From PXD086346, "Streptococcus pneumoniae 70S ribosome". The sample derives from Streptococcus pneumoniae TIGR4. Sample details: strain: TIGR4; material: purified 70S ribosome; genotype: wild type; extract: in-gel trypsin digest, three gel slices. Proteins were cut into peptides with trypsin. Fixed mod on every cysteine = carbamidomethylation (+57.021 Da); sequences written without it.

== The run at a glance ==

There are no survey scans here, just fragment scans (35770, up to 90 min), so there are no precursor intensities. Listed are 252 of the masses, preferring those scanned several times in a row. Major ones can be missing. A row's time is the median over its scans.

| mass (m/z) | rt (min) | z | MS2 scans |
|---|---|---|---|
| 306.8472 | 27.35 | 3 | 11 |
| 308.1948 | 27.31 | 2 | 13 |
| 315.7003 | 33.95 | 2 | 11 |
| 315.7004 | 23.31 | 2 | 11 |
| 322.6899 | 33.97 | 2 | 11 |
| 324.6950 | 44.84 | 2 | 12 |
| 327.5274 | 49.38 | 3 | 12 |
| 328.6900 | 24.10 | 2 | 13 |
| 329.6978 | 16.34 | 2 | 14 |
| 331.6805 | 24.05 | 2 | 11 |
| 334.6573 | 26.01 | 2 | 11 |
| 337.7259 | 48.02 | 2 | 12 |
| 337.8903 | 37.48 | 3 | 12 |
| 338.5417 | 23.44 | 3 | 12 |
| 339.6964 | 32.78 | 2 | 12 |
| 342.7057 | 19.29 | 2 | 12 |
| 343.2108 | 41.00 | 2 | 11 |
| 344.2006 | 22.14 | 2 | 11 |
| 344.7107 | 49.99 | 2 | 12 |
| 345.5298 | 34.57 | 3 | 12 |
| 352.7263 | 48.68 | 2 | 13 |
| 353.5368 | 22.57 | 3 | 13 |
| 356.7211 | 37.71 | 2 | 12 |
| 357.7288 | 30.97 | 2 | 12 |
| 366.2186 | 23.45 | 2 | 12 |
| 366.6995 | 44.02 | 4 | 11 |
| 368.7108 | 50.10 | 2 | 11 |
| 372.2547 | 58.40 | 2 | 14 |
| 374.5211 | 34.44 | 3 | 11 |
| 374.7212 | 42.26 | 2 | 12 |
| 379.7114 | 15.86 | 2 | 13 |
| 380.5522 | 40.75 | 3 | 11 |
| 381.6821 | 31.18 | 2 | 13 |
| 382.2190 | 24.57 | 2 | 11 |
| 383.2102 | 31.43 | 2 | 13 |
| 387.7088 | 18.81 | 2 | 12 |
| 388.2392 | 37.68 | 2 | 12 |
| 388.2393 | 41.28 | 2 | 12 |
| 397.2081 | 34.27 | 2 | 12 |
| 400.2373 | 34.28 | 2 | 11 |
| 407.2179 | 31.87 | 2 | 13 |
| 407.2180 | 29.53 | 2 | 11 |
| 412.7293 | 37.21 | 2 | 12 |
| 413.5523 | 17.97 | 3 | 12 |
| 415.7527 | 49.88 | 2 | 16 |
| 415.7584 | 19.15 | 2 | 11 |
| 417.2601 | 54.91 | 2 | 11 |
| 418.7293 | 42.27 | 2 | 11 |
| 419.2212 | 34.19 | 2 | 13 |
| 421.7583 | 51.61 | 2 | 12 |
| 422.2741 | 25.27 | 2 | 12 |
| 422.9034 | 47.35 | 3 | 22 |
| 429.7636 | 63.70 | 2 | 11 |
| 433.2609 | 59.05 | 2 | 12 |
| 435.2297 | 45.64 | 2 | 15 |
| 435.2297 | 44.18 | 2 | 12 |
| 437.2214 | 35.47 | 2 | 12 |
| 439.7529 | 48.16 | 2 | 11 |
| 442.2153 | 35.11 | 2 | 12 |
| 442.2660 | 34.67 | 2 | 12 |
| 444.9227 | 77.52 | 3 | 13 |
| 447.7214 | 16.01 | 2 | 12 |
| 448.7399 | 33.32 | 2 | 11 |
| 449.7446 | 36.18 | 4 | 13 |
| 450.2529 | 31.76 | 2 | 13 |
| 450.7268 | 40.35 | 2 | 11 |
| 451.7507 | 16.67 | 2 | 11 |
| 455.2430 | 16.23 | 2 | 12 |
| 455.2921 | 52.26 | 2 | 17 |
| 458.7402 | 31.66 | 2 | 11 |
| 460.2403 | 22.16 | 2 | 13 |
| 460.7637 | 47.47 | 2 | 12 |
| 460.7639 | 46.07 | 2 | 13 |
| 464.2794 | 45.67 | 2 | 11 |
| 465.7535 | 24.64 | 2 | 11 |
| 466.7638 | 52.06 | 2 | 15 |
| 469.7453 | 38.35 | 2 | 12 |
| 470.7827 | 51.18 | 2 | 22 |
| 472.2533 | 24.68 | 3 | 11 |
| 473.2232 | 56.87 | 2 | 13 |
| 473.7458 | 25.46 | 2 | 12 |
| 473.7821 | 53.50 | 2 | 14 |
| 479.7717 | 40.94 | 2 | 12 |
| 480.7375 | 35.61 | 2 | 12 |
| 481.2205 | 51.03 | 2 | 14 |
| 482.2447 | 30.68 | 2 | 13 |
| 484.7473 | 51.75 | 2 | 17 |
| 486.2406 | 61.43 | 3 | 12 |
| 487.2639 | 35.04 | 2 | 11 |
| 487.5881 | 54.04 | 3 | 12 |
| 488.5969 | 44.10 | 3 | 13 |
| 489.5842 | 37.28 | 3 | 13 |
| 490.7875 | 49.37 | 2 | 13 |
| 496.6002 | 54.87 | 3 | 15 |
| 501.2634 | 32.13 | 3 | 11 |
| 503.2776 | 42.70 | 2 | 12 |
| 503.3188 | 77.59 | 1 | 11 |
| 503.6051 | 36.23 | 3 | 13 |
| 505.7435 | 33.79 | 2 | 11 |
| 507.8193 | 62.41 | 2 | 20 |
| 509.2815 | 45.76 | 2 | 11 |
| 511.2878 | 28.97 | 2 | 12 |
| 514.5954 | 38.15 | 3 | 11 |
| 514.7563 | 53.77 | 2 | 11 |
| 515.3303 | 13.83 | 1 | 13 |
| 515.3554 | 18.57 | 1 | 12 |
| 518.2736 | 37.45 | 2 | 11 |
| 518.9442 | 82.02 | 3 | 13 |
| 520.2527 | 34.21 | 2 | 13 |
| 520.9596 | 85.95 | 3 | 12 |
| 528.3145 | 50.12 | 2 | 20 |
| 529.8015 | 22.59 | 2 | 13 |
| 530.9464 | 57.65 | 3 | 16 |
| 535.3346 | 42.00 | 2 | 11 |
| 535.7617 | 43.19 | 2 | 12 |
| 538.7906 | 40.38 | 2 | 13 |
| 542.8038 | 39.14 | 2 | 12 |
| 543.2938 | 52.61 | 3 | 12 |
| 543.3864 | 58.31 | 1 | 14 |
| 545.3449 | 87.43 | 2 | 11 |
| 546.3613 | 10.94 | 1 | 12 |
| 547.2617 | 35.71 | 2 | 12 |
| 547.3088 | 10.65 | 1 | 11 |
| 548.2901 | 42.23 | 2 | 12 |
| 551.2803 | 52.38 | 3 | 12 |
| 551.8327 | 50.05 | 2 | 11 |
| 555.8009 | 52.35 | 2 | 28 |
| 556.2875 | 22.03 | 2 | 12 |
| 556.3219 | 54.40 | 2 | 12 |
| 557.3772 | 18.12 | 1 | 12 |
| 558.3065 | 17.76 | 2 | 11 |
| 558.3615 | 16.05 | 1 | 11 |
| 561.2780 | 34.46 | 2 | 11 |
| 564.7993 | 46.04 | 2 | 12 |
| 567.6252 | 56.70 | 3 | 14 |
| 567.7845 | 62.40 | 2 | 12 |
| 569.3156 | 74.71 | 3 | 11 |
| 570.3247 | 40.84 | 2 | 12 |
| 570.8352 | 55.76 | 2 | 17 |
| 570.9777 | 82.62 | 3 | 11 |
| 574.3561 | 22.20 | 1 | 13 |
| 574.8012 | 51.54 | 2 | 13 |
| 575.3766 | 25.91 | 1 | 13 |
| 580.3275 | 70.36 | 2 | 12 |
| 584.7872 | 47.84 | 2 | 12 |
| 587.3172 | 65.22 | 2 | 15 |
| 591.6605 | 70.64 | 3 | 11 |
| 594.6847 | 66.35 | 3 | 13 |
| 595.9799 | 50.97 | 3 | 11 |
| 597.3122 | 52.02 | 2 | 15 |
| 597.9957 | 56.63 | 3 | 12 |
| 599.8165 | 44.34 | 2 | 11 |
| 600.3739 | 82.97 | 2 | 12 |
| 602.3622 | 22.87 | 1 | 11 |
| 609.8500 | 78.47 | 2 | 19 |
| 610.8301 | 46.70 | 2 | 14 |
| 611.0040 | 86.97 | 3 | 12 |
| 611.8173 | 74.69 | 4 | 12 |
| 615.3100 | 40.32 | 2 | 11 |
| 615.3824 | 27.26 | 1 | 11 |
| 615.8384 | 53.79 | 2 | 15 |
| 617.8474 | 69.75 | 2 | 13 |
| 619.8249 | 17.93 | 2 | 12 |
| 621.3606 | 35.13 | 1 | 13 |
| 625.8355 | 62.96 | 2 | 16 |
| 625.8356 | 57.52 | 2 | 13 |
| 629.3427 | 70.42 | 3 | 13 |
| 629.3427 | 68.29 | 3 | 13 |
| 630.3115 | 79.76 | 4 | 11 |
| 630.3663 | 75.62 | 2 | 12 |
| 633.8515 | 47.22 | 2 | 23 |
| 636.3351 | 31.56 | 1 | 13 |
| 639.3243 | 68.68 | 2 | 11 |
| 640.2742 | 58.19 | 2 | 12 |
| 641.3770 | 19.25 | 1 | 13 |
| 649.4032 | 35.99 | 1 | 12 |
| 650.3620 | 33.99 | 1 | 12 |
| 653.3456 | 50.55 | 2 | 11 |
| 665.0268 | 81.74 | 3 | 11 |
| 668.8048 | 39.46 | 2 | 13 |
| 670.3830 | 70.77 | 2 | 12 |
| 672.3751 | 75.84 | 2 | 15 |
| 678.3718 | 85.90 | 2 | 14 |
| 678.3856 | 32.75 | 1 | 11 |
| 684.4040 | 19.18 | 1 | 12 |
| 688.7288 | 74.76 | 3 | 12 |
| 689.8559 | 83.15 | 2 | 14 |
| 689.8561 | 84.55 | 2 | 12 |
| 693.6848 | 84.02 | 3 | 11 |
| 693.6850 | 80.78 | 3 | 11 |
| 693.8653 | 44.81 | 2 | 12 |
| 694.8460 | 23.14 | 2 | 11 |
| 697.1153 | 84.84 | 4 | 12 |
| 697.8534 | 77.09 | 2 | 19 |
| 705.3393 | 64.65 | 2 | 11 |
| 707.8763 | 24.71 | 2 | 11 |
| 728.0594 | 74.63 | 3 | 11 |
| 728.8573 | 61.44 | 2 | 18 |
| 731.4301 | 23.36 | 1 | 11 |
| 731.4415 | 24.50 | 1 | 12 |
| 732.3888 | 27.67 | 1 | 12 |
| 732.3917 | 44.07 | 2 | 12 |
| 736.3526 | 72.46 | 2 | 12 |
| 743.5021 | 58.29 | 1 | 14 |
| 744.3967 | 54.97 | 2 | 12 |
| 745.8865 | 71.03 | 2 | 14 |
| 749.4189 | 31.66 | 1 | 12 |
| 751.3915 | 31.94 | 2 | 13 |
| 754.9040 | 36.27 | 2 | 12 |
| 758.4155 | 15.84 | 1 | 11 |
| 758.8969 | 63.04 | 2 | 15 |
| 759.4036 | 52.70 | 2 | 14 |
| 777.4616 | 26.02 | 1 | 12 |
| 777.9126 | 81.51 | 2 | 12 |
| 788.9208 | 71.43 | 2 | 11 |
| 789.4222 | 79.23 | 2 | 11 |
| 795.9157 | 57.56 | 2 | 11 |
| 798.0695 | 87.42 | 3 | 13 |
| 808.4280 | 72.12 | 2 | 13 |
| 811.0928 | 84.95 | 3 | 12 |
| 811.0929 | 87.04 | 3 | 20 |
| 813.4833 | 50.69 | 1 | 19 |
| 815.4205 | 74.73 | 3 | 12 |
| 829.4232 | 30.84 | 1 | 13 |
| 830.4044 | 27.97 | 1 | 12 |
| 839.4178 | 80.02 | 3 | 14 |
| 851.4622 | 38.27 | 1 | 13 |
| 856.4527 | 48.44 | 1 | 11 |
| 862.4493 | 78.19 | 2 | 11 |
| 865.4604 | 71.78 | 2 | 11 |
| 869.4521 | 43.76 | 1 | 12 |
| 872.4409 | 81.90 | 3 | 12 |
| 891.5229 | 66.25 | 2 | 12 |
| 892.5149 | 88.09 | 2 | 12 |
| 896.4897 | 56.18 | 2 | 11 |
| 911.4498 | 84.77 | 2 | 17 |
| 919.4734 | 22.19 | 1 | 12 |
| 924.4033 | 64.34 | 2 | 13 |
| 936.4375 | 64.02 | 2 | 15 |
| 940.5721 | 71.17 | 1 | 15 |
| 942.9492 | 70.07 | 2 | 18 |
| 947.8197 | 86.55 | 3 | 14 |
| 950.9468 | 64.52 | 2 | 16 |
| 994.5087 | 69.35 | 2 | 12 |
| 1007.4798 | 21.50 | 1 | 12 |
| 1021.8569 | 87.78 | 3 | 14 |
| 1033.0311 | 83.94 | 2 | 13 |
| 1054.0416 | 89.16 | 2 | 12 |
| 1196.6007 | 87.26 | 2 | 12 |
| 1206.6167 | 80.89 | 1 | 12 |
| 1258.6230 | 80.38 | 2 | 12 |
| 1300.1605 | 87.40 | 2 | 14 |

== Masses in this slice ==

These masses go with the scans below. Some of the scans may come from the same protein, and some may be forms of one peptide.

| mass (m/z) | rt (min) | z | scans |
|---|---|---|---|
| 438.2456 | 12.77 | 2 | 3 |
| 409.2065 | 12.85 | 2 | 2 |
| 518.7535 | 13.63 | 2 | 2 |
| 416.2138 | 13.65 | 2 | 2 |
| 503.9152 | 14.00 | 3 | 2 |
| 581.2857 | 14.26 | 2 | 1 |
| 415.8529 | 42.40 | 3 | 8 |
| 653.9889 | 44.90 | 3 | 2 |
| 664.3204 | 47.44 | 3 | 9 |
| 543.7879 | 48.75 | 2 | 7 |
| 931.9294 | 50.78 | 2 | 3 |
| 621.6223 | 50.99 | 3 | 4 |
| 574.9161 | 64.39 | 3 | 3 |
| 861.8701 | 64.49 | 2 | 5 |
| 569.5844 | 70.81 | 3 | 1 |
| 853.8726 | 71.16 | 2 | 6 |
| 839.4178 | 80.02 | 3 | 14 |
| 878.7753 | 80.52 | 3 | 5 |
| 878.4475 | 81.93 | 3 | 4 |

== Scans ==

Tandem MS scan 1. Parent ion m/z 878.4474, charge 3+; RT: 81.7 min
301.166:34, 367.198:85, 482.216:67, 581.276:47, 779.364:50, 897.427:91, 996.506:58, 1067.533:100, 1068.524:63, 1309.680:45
Explained peaks: 367.198 [y3 +GYK]; 482.216 [y4 +D]; 897.427 [y8]; 996.506 [y9 +V]; 1067.533 [y10 +A]; 779.364 [b6]
Shortlist:
#1 VSDKWYYVNGLGALAVNTTVDGYK (0.90)

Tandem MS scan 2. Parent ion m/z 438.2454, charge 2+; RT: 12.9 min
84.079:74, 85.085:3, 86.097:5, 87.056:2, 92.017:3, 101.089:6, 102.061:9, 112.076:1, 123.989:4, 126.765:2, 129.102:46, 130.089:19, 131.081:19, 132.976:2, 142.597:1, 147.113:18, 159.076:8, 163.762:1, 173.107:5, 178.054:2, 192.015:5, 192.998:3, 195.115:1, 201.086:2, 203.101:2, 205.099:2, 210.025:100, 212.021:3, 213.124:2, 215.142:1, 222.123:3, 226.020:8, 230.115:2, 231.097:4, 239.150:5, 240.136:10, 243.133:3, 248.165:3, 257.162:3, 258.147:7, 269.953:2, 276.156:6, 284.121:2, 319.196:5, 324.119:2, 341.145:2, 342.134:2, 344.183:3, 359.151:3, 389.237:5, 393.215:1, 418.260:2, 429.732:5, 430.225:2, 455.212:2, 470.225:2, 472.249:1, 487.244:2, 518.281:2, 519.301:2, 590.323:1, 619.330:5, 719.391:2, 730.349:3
Explained peaks: 147.113 [y1 +K]; 276.156 [y2 +E]; 389.237 [y3 +L]; 518.281 [y4 +E]; 619.330 [y5 +T]; 257.162 [b2 +KQ]; 129.102 [y1-H2O]; 258.147 [y2-H2O]; 239.150 [b2-H2O]; 240.136 [b2-NH3]; 470.225 [b4-NH3]; 429.732 [precursor-NH3++]; 86.097 [Imm-L/I]
Shortlist:
#1 KQTELEK (0.99)

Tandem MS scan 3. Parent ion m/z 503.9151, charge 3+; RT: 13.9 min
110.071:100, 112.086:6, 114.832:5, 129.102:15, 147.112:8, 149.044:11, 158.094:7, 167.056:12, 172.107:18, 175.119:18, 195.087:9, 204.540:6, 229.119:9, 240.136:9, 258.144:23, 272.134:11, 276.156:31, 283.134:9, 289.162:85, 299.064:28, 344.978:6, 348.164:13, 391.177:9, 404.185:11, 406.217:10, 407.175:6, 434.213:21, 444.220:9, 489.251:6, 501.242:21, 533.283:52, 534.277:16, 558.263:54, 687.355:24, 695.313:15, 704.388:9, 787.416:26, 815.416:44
Explained peaks: none
Shortlist: unidentified

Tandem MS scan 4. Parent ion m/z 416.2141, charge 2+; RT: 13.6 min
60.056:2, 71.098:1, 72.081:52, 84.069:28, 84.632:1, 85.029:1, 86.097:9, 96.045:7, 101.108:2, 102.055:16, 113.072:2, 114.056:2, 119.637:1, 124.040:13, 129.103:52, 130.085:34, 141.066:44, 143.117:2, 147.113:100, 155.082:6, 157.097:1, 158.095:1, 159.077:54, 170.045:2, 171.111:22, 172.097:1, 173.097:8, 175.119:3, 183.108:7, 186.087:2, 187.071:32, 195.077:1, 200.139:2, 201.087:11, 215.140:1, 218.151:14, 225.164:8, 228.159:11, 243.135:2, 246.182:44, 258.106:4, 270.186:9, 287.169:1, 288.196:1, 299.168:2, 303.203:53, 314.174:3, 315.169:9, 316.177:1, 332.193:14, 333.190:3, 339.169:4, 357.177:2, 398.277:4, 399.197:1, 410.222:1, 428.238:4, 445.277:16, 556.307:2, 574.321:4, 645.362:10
Explained peaks: 147.113 [y1 +K]; 218.151 [y2 +A]; 332.193 [y3 +N]; 445.277 [y4 +L]; 574.321 [y5 +E]; 645.362 [y6 +A]; 187.071 [b2 +GE]; 258.106 [b3 +A]; 129.103 [y1-H2O]; 130.085 [y1-NH3]; 200.139 [y2-H2O]; 315.169 [y3-NH3]; 556.307 [y5-H2O]; 314.174 [y6-H2O++]; 159.077 [a2]; 186.087 [internal NA]; 201.087 [internal EA]; 215.140 [internal EL-CO]; 243.135 [internal EL]; 339.169 [internal ELN-H2O]; 357.177 [internal ELN]; 86.097 [Imm-L/I]; 101.108 [Imm-K]; 102.055 [Imm-E]
Shortlist:
#1 GEAELNAK (0.99)

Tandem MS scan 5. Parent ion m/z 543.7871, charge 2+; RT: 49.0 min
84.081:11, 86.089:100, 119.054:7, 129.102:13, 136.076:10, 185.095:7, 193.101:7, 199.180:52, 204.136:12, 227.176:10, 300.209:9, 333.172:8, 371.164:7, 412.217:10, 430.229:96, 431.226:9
Explained peaks: 204.136 [y2 +GK]; 333.172 [y3 +E]; 430.229 [y4 +P]; 227.176 [b2 +LL]; 129.102 [y1-H2O]; 412.217 [y4-H2O]; 199.180 [a2]; 84.081 [Imm-K-NH3]
Shortlist:
#1 LLDSLDPEGK (0.90)

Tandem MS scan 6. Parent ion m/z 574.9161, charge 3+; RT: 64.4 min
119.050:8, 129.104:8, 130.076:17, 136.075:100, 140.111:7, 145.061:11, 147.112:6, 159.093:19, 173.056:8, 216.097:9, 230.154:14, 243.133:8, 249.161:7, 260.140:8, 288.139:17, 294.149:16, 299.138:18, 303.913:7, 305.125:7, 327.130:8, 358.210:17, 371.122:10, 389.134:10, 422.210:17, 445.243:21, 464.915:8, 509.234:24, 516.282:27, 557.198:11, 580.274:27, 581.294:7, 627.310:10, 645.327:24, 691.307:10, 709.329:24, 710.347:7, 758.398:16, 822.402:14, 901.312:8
Explained peaks: 147.112 [y1 +K]; 294.149 [y2 +M[Oxidation]]; 422.210 [y4 +GA]; 509.234 [y5 +S]; 580.274 [y6 +A]; 709.329 [y7 +E]; 822.402 [y8 +L]; 173.056 [b2 +DG]; 389.134 [b4 +DT]; 129.104 [y1-H2O]; 358.210 [y4-CH4SO]; 445.243 [y5-CH4SO]; 516.282 [y6-CH4SO]; 691.307 [y7-H2O]; 371.122 [b4-H2O]; 557.198 [b5-H2O]; 145.061 [a2]; 216.097 [internal ASG]; 243.133 [internal LE]; 136.075 [Imm-Y]; 159.093 [Imm-W]
Shortlist:
#1 DGDTWYYLEASGAM[Oxidation]K (0.99)

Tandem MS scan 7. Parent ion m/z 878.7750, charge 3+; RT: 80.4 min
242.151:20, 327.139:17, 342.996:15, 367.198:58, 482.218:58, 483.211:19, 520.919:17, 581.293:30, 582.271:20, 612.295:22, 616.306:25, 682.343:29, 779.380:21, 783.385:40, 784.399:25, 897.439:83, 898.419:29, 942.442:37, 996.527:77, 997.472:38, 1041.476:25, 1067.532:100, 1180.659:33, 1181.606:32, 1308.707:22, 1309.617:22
Against scan 1, the neutral mass is about 0.98 Da heavier. Shared peaks include scan 1's b6, y3, y4, y8 and y10.
Explained peaks: 367.198 [y3 +GYK]; 482.218 [y4 +D]; 581.293 [y5 +V]; 682.343 [y6 +T]; 783.385 [y7 +T]; 897.439 [y8 +N]; 1067.532 [y10 +AV]; 616.306 [b5]; 779.380 [b6 +Y]; 942.442 [b7 +Y]; 784.399 [b14++]; 1309.617 [b11-NH3]; 242.151 [internal LGA]
Shortlist:
#1 VSDKWYYVN[Deamidated]GLGALAVNTTVDGYK (0.70)
#2 VSDKWYYVNGLGALAVN[Deamidated]TTVDGYK (0.10)
Localization is not certain.

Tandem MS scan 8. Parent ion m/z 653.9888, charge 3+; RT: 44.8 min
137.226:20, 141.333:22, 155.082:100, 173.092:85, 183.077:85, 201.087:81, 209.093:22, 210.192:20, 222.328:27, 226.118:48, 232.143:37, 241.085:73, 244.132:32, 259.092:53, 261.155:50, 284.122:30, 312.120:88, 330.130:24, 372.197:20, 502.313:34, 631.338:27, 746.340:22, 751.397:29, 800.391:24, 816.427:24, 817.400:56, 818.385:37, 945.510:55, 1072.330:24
Explained peaks: 261.155 [y2 +NK]; 631.338 [y5 +ELQ]; 817.400 [y7 +AD]; 945.510 [y8 +K]; 751.397 [y13++]; 201.087 [b2 +EA]; 330.130 [b3 +E]; 244.132 [y2-NH3]; 800.391 [y7-NH3]; 183.077 [b2-H2O]; 312.120 [b3-H2O]; 173.092 [a2]; 259.092 [internal EE]
Shortlist:
#1 EAEEAELDKKADELQNK (0.90)

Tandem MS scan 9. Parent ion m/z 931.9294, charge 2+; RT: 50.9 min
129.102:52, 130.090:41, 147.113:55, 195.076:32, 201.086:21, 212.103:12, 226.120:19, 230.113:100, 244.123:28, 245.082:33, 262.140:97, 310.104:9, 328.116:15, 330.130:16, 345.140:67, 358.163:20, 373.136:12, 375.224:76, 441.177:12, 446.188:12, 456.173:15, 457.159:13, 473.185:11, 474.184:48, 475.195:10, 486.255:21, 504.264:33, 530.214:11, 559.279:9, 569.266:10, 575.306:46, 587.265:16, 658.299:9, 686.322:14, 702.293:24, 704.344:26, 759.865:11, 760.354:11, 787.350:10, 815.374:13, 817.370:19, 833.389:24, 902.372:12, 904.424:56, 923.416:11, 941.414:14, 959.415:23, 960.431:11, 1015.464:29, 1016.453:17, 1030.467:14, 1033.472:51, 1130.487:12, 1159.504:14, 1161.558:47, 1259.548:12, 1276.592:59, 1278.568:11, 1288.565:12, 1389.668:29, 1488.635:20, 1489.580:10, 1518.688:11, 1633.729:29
Explained peaks: 147.113 [y1 +K]; 262.140 [y2 +D]; 375.224 [y3 +L]; 504.264 [y4 +E]; 575.306 [y5 +A]; 704.344 [y6 +E]; 833.389 [y7 +E]; 904.424 [y8 +A]; 1033.472 [y9 +E]; 1161.558 [y10 +K]; 1276.592 [y11 +D]; 1389.668 [y12 +L]; 1518.688 [y13 +E]; 759.865 [y13++]; 1633.729 [y14 +D]; 817.370 [y14++]; 230.113 [b2 +TQ]; 345.140 [b3 +D]; 474.184 [b4 +E]; 587.265 [b5 +L]; 702.293 [b6 +D]; 959.415 [b8 +KE]; 1030.467 [b9 +A]; 1159.504 [b10 +E]; 1288.565 [b11 +E]; 1488.635 [b13 +AE]; 129.102 [y1-H2O]; 486.255 [y4-H2O]; 686.322 [y6-H2O]; 815.374 [y7-H2O]; 1015.464 [y9-H2O]; 1016.453 [y9-NH3]; 1259.548 [y11-NH3]; 212.103 [b2-H2O]; 328.116 [b3-NH3]; 456.173 [b4-H2O]; 457.159 [b4-NH3]; 569.266 [b5-H2O]; 941.414 [b8-H2O]; 446.188 [a4]; 923.416 [precursor-NH3++]; 201.086 [internal EA]; 330.130 [internal EAE]; 358.163 [internal DEL]; 373.136 [internal QDE]; 473.185 [internal DELD]
Shortlist:
#1 TQDELDKEAEEAELDK (0.99)

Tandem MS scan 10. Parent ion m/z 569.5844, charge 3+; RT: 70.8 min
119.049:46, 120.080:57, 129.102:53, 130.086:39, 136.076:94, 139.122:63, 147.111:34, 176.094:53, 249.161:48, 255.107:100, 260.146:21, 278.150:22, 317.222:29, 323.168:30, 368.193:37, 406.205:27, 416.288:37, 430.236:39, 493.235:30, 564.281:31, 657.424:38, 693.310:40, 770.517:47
Relative to scan 6, this peptide measures about 16.00 Da lighter. Recurring here: that scan's y1. Moved by the same mass: that scan's y2 to 278.150, y4 to 406.205, y5 to 493.235, y6 to 564.281.
Explained peaks: 147.111 [y1 +K]; 278.150 [y2 +M]; 406.205 [y4 +GA]; 493.235 [y5 +S]; 564.281 [y6 +A]; 693.310 [y7 +E]; 130.086 [y1-NH3]; 136.076 [Imm-Y]
Shortlist:
#1 DGDTWYYLEASGAMK (0.90)

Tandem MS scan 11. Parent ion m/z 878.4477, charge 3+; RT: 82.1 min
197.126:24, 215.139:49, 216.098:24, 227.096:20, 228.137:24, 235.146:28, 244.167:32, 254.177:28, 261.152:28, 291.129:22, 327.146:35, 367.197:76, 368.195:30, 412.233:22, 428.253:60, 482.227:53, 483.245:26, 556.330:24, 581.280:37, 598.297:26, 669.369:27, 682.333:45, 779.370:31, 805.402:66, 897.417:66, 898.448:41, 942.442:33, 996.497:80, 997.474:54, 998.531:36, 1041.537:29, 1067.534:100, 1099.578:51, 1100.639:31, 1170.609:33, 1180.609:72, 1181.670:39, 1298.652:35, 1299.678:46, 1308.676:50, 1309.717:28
Same precursor as scan 1 and at about the same time. The peaks in common include scan 1's b6, y3, y4, y8, y9 and y10.
Explained peaks: 367.197 [y3 +GYK]; 482.227 [y4 +D]; 682.333 [y6 +TV]; 897.417 [y8 +NT]; 996.497 [y9 +V]; 1067.534 [y10 +A]; 1180.609 [y11 +L]; 1308.676 [y13 +GA]; 779.370 [b6]; 942.442 [b7 +Y]; 598.297 [b5-H2O]
Shortlist:
#1 VSDKWYYVNGLGALAVNTTVDGYK (0.90)

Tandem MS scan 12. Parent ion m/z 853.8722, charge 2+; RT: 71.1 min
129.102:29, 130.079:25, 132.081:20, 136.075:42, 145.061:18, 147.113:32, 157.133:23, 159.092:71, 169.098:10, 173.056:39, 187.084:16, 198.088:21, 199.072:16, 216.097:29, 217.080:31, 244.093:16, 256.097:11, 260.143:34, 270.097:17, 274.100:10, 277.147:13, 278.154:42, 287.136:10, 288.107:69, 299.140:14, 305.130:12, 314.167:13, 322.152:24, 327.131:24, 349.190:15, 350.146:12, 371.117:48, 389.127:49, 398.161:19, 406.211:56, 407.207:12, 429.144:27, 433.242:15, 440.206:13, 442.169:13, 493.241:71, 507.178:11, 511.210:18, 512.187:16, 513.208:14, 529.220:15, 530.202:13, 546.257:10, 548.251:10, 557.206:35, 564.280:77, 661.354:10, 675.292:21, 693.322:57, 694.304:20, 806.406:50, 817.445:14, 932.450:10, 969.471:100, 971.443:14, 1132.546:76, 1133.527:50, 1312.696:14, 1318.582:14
The same neutral mass as scan 10, at another charge and at about the same time. Shared peaks include that scan's y1, y2, y4, y5, y6 and y7.
Explained peaks: 147.113 [y1 +K]; 278.154 [y2 +M]; 349.190 [y3 +A]; 406.211 [y4 +G]; 493.241 [y5 +S]; 564.280 [y6 +A]; 693.322 [y7 +E]; 806.406 [y8 +L]; 969.471 [y9 +Y]; 1132.546 [y10 +Y]; 173.056 [b2 +DG]; 389.127 [b4 +DT]; 129.102 [y1-H2O]; 260.143 [y2-H2O]; 371.117 [b4-H2O]; 557.206 [b5-H2O]; 145.061 [a2]; 198.088 [internal ASG-H2O]; 199.072 [internal DT-H2O]; 216.097 [internal ASG]; 217.080 [internal DT]; 287.136 [internal ASGA]; 299.140 [internal YY-CO]; 322.152 [internal WY-CO]; 327.131 [internal YY]; 350.146 [internal WY]; 136.075 [Imm-Y]; 159.092 [Imm-W]
Shortlist:
#1 DGDTWYYLEASGAMK (0.99)

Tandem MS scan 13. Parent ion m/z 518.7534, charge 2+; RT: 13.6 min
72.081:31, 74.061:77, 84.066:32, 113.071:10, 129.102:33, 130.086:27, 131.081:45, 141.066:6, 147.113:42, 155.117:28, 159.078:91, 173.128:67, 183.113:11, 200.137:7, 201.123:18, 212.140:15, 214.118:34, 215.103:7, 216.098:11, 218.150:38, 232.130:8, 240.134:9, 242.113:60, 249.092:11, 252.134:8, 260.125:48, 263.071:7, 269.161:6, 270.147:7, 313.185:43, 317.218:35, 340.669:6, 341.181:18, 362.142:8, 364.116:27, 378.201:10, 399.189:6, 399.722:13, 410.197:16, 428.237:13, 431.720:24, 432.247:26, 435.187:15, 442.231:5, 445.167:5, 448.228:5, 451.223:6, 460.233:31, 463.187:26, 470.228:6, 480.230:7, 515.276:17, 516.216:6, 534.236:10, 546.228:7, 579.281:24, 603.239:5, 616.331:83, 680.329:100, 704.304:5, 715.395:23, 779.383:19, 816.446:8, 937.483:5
Explained peaks: none
Shortlist: none found

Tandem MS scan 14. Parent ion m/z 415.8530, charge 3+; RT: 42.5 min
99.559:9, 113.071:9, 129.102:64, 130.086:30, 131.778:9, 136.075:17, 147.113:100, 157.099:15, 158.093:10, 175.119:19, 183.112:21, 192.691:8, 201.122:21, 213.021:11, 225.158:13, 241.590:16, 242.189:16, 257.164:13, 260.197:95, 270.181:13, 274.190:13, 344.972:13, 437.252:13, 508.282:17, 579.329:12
Explained peaks: none
Shortlist: unknown

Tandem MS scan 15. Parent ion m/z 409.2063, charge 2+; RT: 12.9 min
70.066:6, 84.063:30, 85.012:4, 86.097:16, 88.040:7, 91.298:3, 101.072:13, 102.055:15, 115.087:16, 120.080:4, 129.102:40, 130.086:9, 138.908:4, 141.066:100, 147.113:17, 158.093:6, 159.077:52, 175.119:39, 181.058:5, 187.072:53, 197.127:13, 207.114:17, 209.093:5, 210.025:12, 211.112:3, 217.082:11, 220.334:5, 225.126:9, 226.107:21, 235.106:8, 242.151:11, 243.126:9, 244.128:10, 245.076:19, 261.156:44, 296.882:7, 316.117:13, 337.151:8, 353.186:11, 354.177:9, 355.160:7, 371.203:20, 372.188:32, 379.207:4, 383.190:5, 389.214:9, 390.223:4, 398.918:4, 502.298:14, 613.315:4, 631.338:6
Explained peaks: 147.113 [y1 +K]; 261.156 [y2 +N]; 389.214 [y3 +Q]; 502.298 [y4 +L]; 631.338 [y5 +E]; 187.072 [b2 +AD]; 316.117 [b3 +E]; 129.102 [y1-H2O]; 130.086 [y1-NH3]; 244.128 [y2-NH3]; 371.203 [y3-H2O]; 372.188 [y3-NH3]; 159.077 [a2]; 86.097 [Imm-L/I]; 88.040 [Imm-D]; 101.072 [Imm-Q]; 102.055 [Imm-E]
Shortlist:
#1 ADELQNK (0.98)

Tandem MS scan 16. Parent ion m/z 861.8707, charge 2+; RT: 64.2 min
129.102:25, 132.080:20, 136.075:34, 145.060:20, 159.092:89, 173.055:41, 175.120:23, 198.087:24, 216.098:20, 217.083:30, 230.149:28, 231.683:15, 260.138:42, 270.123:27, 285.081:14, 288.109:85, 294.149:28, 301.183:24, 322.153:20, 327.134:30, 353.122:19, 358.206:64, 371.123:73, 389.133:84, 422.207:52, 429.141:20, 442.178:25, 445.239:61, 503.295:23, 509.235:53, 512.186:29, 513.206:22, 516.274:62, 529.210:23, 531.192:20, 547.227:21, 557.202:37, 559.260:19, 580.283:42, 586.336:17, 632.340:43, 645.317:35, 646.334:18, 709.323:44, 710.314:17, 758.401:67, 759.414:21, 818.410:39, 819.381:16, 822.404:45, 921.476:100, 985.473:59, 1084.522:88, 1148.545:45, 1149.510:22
Same neutral mass as scan 6, at another charge and at about the same time. The peaks in common include that scan's b2, b4, y2, y4, y5, y6, y7 and y8.
Explained peaks: 294.149 [y2 +M[Oxidation]K]; 422.207 [y4 +GA]; 509.235 [y5 +S]; 580.283 [y6 +A]; 709.323 [y7 +E]; 822.404 [y8 +L]; 985.473 [y9 +Y]; 1148.545 [y10 +Y]; 173.055 [b2 +DG]; 389.133 [b4 +DT]; 129.102 [y1-H2O]; 921.476 [y9-CH4SO]; 371.123 [b4-H2O]; 557.202 [b5-H2O]; 145.060 [a2]; 198.087 [internal ASG-H2O]; 216.098 [internal ASG]; 136.075 [Imm-Y]; 159.092 [Imm-W]
Shortlist:
#1 DGDTWYYLEASGAM[Oxidation]K (0.99)

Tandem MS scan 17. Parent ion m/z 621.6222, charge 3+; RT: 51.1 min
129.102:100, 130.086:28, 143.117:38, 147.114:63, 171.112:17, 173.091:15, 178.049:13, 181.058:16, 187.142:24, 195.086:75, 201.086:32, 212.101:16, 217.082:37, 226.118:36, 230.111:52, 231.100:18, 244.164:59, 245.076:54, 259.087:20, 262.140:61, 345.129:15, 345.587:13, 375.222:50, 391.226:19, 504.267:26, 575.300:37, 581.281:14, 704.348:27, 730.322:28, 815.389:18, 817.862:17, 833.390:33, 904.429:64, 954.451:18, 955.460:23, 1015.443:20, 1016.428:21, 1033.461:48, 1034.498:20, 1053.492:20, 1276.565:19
The same neutral mass as scan 9, at another charge and at about the same time. Shared peaks include scan 9's y3, y4, y5, y6, y7, y8, y9 and y11.
Explained peaks: 147.114 [y1 +K]; 262.140 [y2 +D]; 375.222 [y3 +L]; 504.267 [y4 +E]; 575.300 [y5 +A]; 704.348 [y6 +E]; 833.390 [y7 +E]; 904.429 [y8 +A]; 1033.461 [y9 +E]; 581.281 [y10++ +K]; 1276.565 [y11 +D]; 230.111 [b2 +TQ]; 129.102 [y1-H2O]; 130.086 [y1-NH3]; 815.389 [y7-H2O]; 1015.443 [y9-H2O]; 1016.428 [y9-NH3]; 212.101 [b2-H2O]; 173.091 [internal EA-CO]; 201.086 [internal EA]; 217.082 [internal DE-CO]; 245.076 [internal DE]
Shortlist:
#1 TQDELDKEAEEAELDK (0.99)

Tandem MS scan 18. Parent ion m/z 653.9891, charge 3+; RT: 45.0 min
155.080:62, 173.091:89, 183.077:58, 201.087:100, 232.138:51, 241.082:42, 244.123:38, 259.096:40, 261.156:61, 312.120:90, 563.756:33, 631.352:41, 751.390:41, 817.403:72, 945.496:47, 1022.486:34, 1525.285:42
The same precursor as scan 8 and at about the same time. Recurring here: scan 8's b2, y2, y5, y7, y8 and y13++.
Explained peaks: 261.156 [y2 +NK]; 631.352 [y5 +ELQ]; 817.403 [y7 +AD]; 945.496 [y8 +K]; 751.390 [y13++]; 201.087 [b2 +EA]; 183.077 [b2-H2O]; 312.120 [b3-H2O]; 563.756 [b10-NH3++]; 173.091 [a2]
Shortlist:
#1 EAEEAELDKKADELQNK (0.90)

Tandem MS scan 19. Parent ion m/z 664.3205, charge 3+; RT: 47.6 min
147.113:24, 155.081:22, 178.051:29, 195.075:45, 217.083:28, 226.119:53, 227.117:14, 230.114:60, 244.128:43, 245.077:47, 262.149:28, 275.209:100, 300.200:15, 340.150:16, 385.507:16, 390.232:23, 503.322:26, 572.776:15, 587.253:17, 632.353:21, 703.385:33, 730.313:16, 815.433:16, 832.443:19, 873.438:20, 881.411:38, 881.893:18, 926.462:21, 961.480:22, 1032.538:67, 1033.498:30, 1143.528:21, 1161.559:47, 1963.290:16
Compared with scan 17, this peptide measures about 128.09 Da heavier. Shared peaks include that scan's b2 and y1. Moved by the same mass: that scan's y2 to 390.232 (y3 here), y3 to 503.322 (y4 here), y4 to 632.353 (y5 here), y5 to 703.385 (y6 here), y6 to 832.443 (y7 here).
Explained peaks: 147.113 [y1 +K]; 275.209 [y2 +K]; 390.232 [y3 +D]; 503.322 [y4 +L]; 632.353 [y5 +E]; 703.385 [y6 +A]; 832.443 [y7 +E]; 961.480 [y8 +E]; 1032.538 [y9 +A]; 1161.559 [y10 +E]; 881.411 [y15++]; 230.114 [b2 +TQ]; 572.776 [y10-NH3++]; 217.083 [internal DE-CO]; 244.128 [internal DK]; 245.077 [internal DE]
Shortlist:
#1 TQDELDKEAEEAELDKK (0.99)

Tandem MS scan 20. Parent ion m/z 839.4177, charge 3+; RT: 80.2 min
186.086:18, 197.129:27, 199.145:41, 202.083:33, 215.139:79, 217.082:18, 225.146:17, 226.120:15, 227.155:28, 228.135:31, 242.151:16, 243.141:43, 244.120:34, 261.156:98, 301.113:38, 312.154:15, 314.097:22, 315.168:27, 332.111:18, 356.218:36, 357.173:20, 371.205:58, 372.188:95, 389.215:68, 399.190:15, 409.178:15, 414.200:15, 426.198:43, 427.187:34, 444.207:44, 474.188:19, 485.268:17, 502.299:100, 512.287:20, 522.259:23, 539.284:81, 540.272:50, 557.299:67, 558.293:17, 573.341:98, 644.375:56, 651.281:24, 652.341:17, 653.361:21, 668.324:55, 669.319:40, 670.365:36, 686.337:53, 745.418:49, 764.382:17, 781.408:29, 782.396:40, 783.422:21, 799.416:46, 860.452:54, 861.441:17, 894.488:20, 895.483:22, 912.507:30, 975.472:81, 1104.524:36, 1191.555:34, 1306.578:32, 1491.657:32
Explained peaks: 261.156 [y2 +NK]; 389.215 [y3 +Q]; 502.299 [y4 +L]; 573.341 [y5 +A]; 644.375 [y6 +A]; 745.418 [y7 +T]; 860.452 [y8 +D]; 975.472 [y9 +D]; 1104.524 [y10 +E]; 1191.555 [y11 +S]; 1306.578 [y12 +D]; 1491.657 [y15 +GGA]; 444.207 [b4]; 557.299 [b5 +L]; 686.337 [b6 +E]; 799.416 [b7 +I]; 912.507 [b8 +L]; 371.205 [y3-H2O]; 372.188 [y3-NH3]; 485.268 [y4-NH3]; 243.141 [y4-NH3++]; 312.154 [b3-H2O]; 426.198 [b4-H2O]; 427.187 [b4-NH3]; 539.284 [b5-H2O]; 540.272 [b5-NH3]; 668.324 [b6-H2O]; 669.319 [b6-NH3]; 781.408 [b7-H2O]; 782.396 [b7-NH3]; 894.488 [b8-H2O]; 895.483 [b8-NH3]; 215.139 [a2]; 186.086 [internal GGA]; 202.083 [internal SN]; 217.082 [internal SE]; 228.135 [internal NL]; 242.151 [internal LQ]; 301.113 [internal GGAD]; 314.097 [internal DSE-H2O]; 315.168 [internal ISN]; 332.111 [internal DSE]; 356.218 [internal LEI]
Shortlist:
#1 EISNLEILLGGADSEDDTAALQNK (0.99)

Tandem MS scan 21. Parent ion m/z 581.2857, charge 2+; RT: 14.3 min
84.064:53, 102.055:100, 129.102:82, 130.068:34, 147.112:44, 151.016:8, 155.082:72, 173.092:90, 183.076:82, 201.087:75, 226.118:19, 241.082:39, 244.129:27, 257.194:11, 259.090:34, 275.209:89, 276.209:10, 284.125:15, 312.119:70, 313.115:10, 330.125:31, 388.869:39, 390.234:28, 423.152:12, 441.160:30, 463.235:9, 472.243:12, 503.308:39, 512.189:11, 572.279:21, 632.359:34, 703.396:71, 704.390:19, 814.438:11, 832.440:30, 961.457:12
Relative to scan 19, the neutral mass is about 829.38 Da lighter. Recurring here: that scan's y1, y2, y3, y5, y6 and y7.
Explained peaks: 147.112 [y1 +K]; 275.209 [y2 +K]; 390.234 [y3 +D]; 632.359 [y5 +EL]; 703.396 [y6 +A]; 832.440 [y7 +E]; 201.087 [b2 +EA]; 330.125 [b3 +E]; 129.102 [y1-H2O]; 257.194 [y2-H2O]; 472.243 [y8-H2O++]; 183.076 [b2-H2O]; 312.119 [b3-H2O]; 441.160 [b4-H2O]; 102.055 [a1]; 173.092 [a2]; 572.279 [precursor-H2O++]; 241.082 [internal EE-H2O]; 244.129 [internal DK]; 259.090 [internal EE]
Shortlist:
#1 EAEEAELDKK (0.99)

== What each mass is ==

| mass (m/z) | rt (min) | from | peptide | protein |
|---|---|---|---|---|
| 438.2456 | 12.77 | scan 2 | KQTELEK | pspA |
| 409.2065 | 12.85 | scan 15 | ADELQNK | pspA |
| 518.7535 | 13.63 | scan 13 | unassigned | - |
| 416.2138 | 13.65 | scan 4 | GEAELNAK | pspA |
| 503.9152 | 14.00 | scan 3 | unassigned | - |
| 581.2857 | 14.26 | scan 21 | EAEEAELDKK | pspA |
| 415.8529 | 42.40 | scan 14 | unassigned | - |
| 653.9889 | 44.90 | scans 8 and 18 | EAEEAELDKKADELQNK | pspA |
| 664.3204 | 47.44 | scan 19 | TQDELDKEAEEAELDKK | pspA |
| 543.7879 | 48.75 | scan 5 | LLDSLDPEGK | pspA |
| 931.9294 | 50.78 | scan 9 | TQDELDKEAEEAELDK | pspA |
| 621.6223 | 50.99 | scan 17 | TQDELDKEAEEAELDK | pspA |
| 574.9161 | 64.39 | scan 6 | DGDTWYYLEASGAM[Oxidation]K | pspA |
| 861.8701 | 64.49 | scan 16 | DGDTWYYLEASGAM[Oxidation]K | pspA |
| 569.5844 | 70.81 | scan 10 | DGDTWYYLEASGAMK | pspA |
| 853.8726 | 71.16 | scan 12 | DGDTWYYLEASGAMK | pspA |
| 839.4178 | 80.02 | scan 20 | EISNLEILLGGADSEDDTAALQNK | pspA |
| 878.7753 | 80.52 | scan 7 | VSDKWYYVN[Deamidated]GLGALAVNTTVDGYK (site uncertain) | pspA |
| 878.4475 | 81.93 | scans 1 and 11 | VSDKWYYVNGLGALAVNTTVDGYK | pspA |

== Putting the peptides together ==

- Scans 1, 2, 4, 5, 6, 7, 8, 9, 10, 11, 12, 15, 16, 17, 18, 19, 20 and 21: 11 peptides of Pneumococcal surface protein A (pspA, A0A0H2UMZ8). These scans cover residues 254-261, 268-308, 396-419, 571-585 and 713-736 of its 744 residues.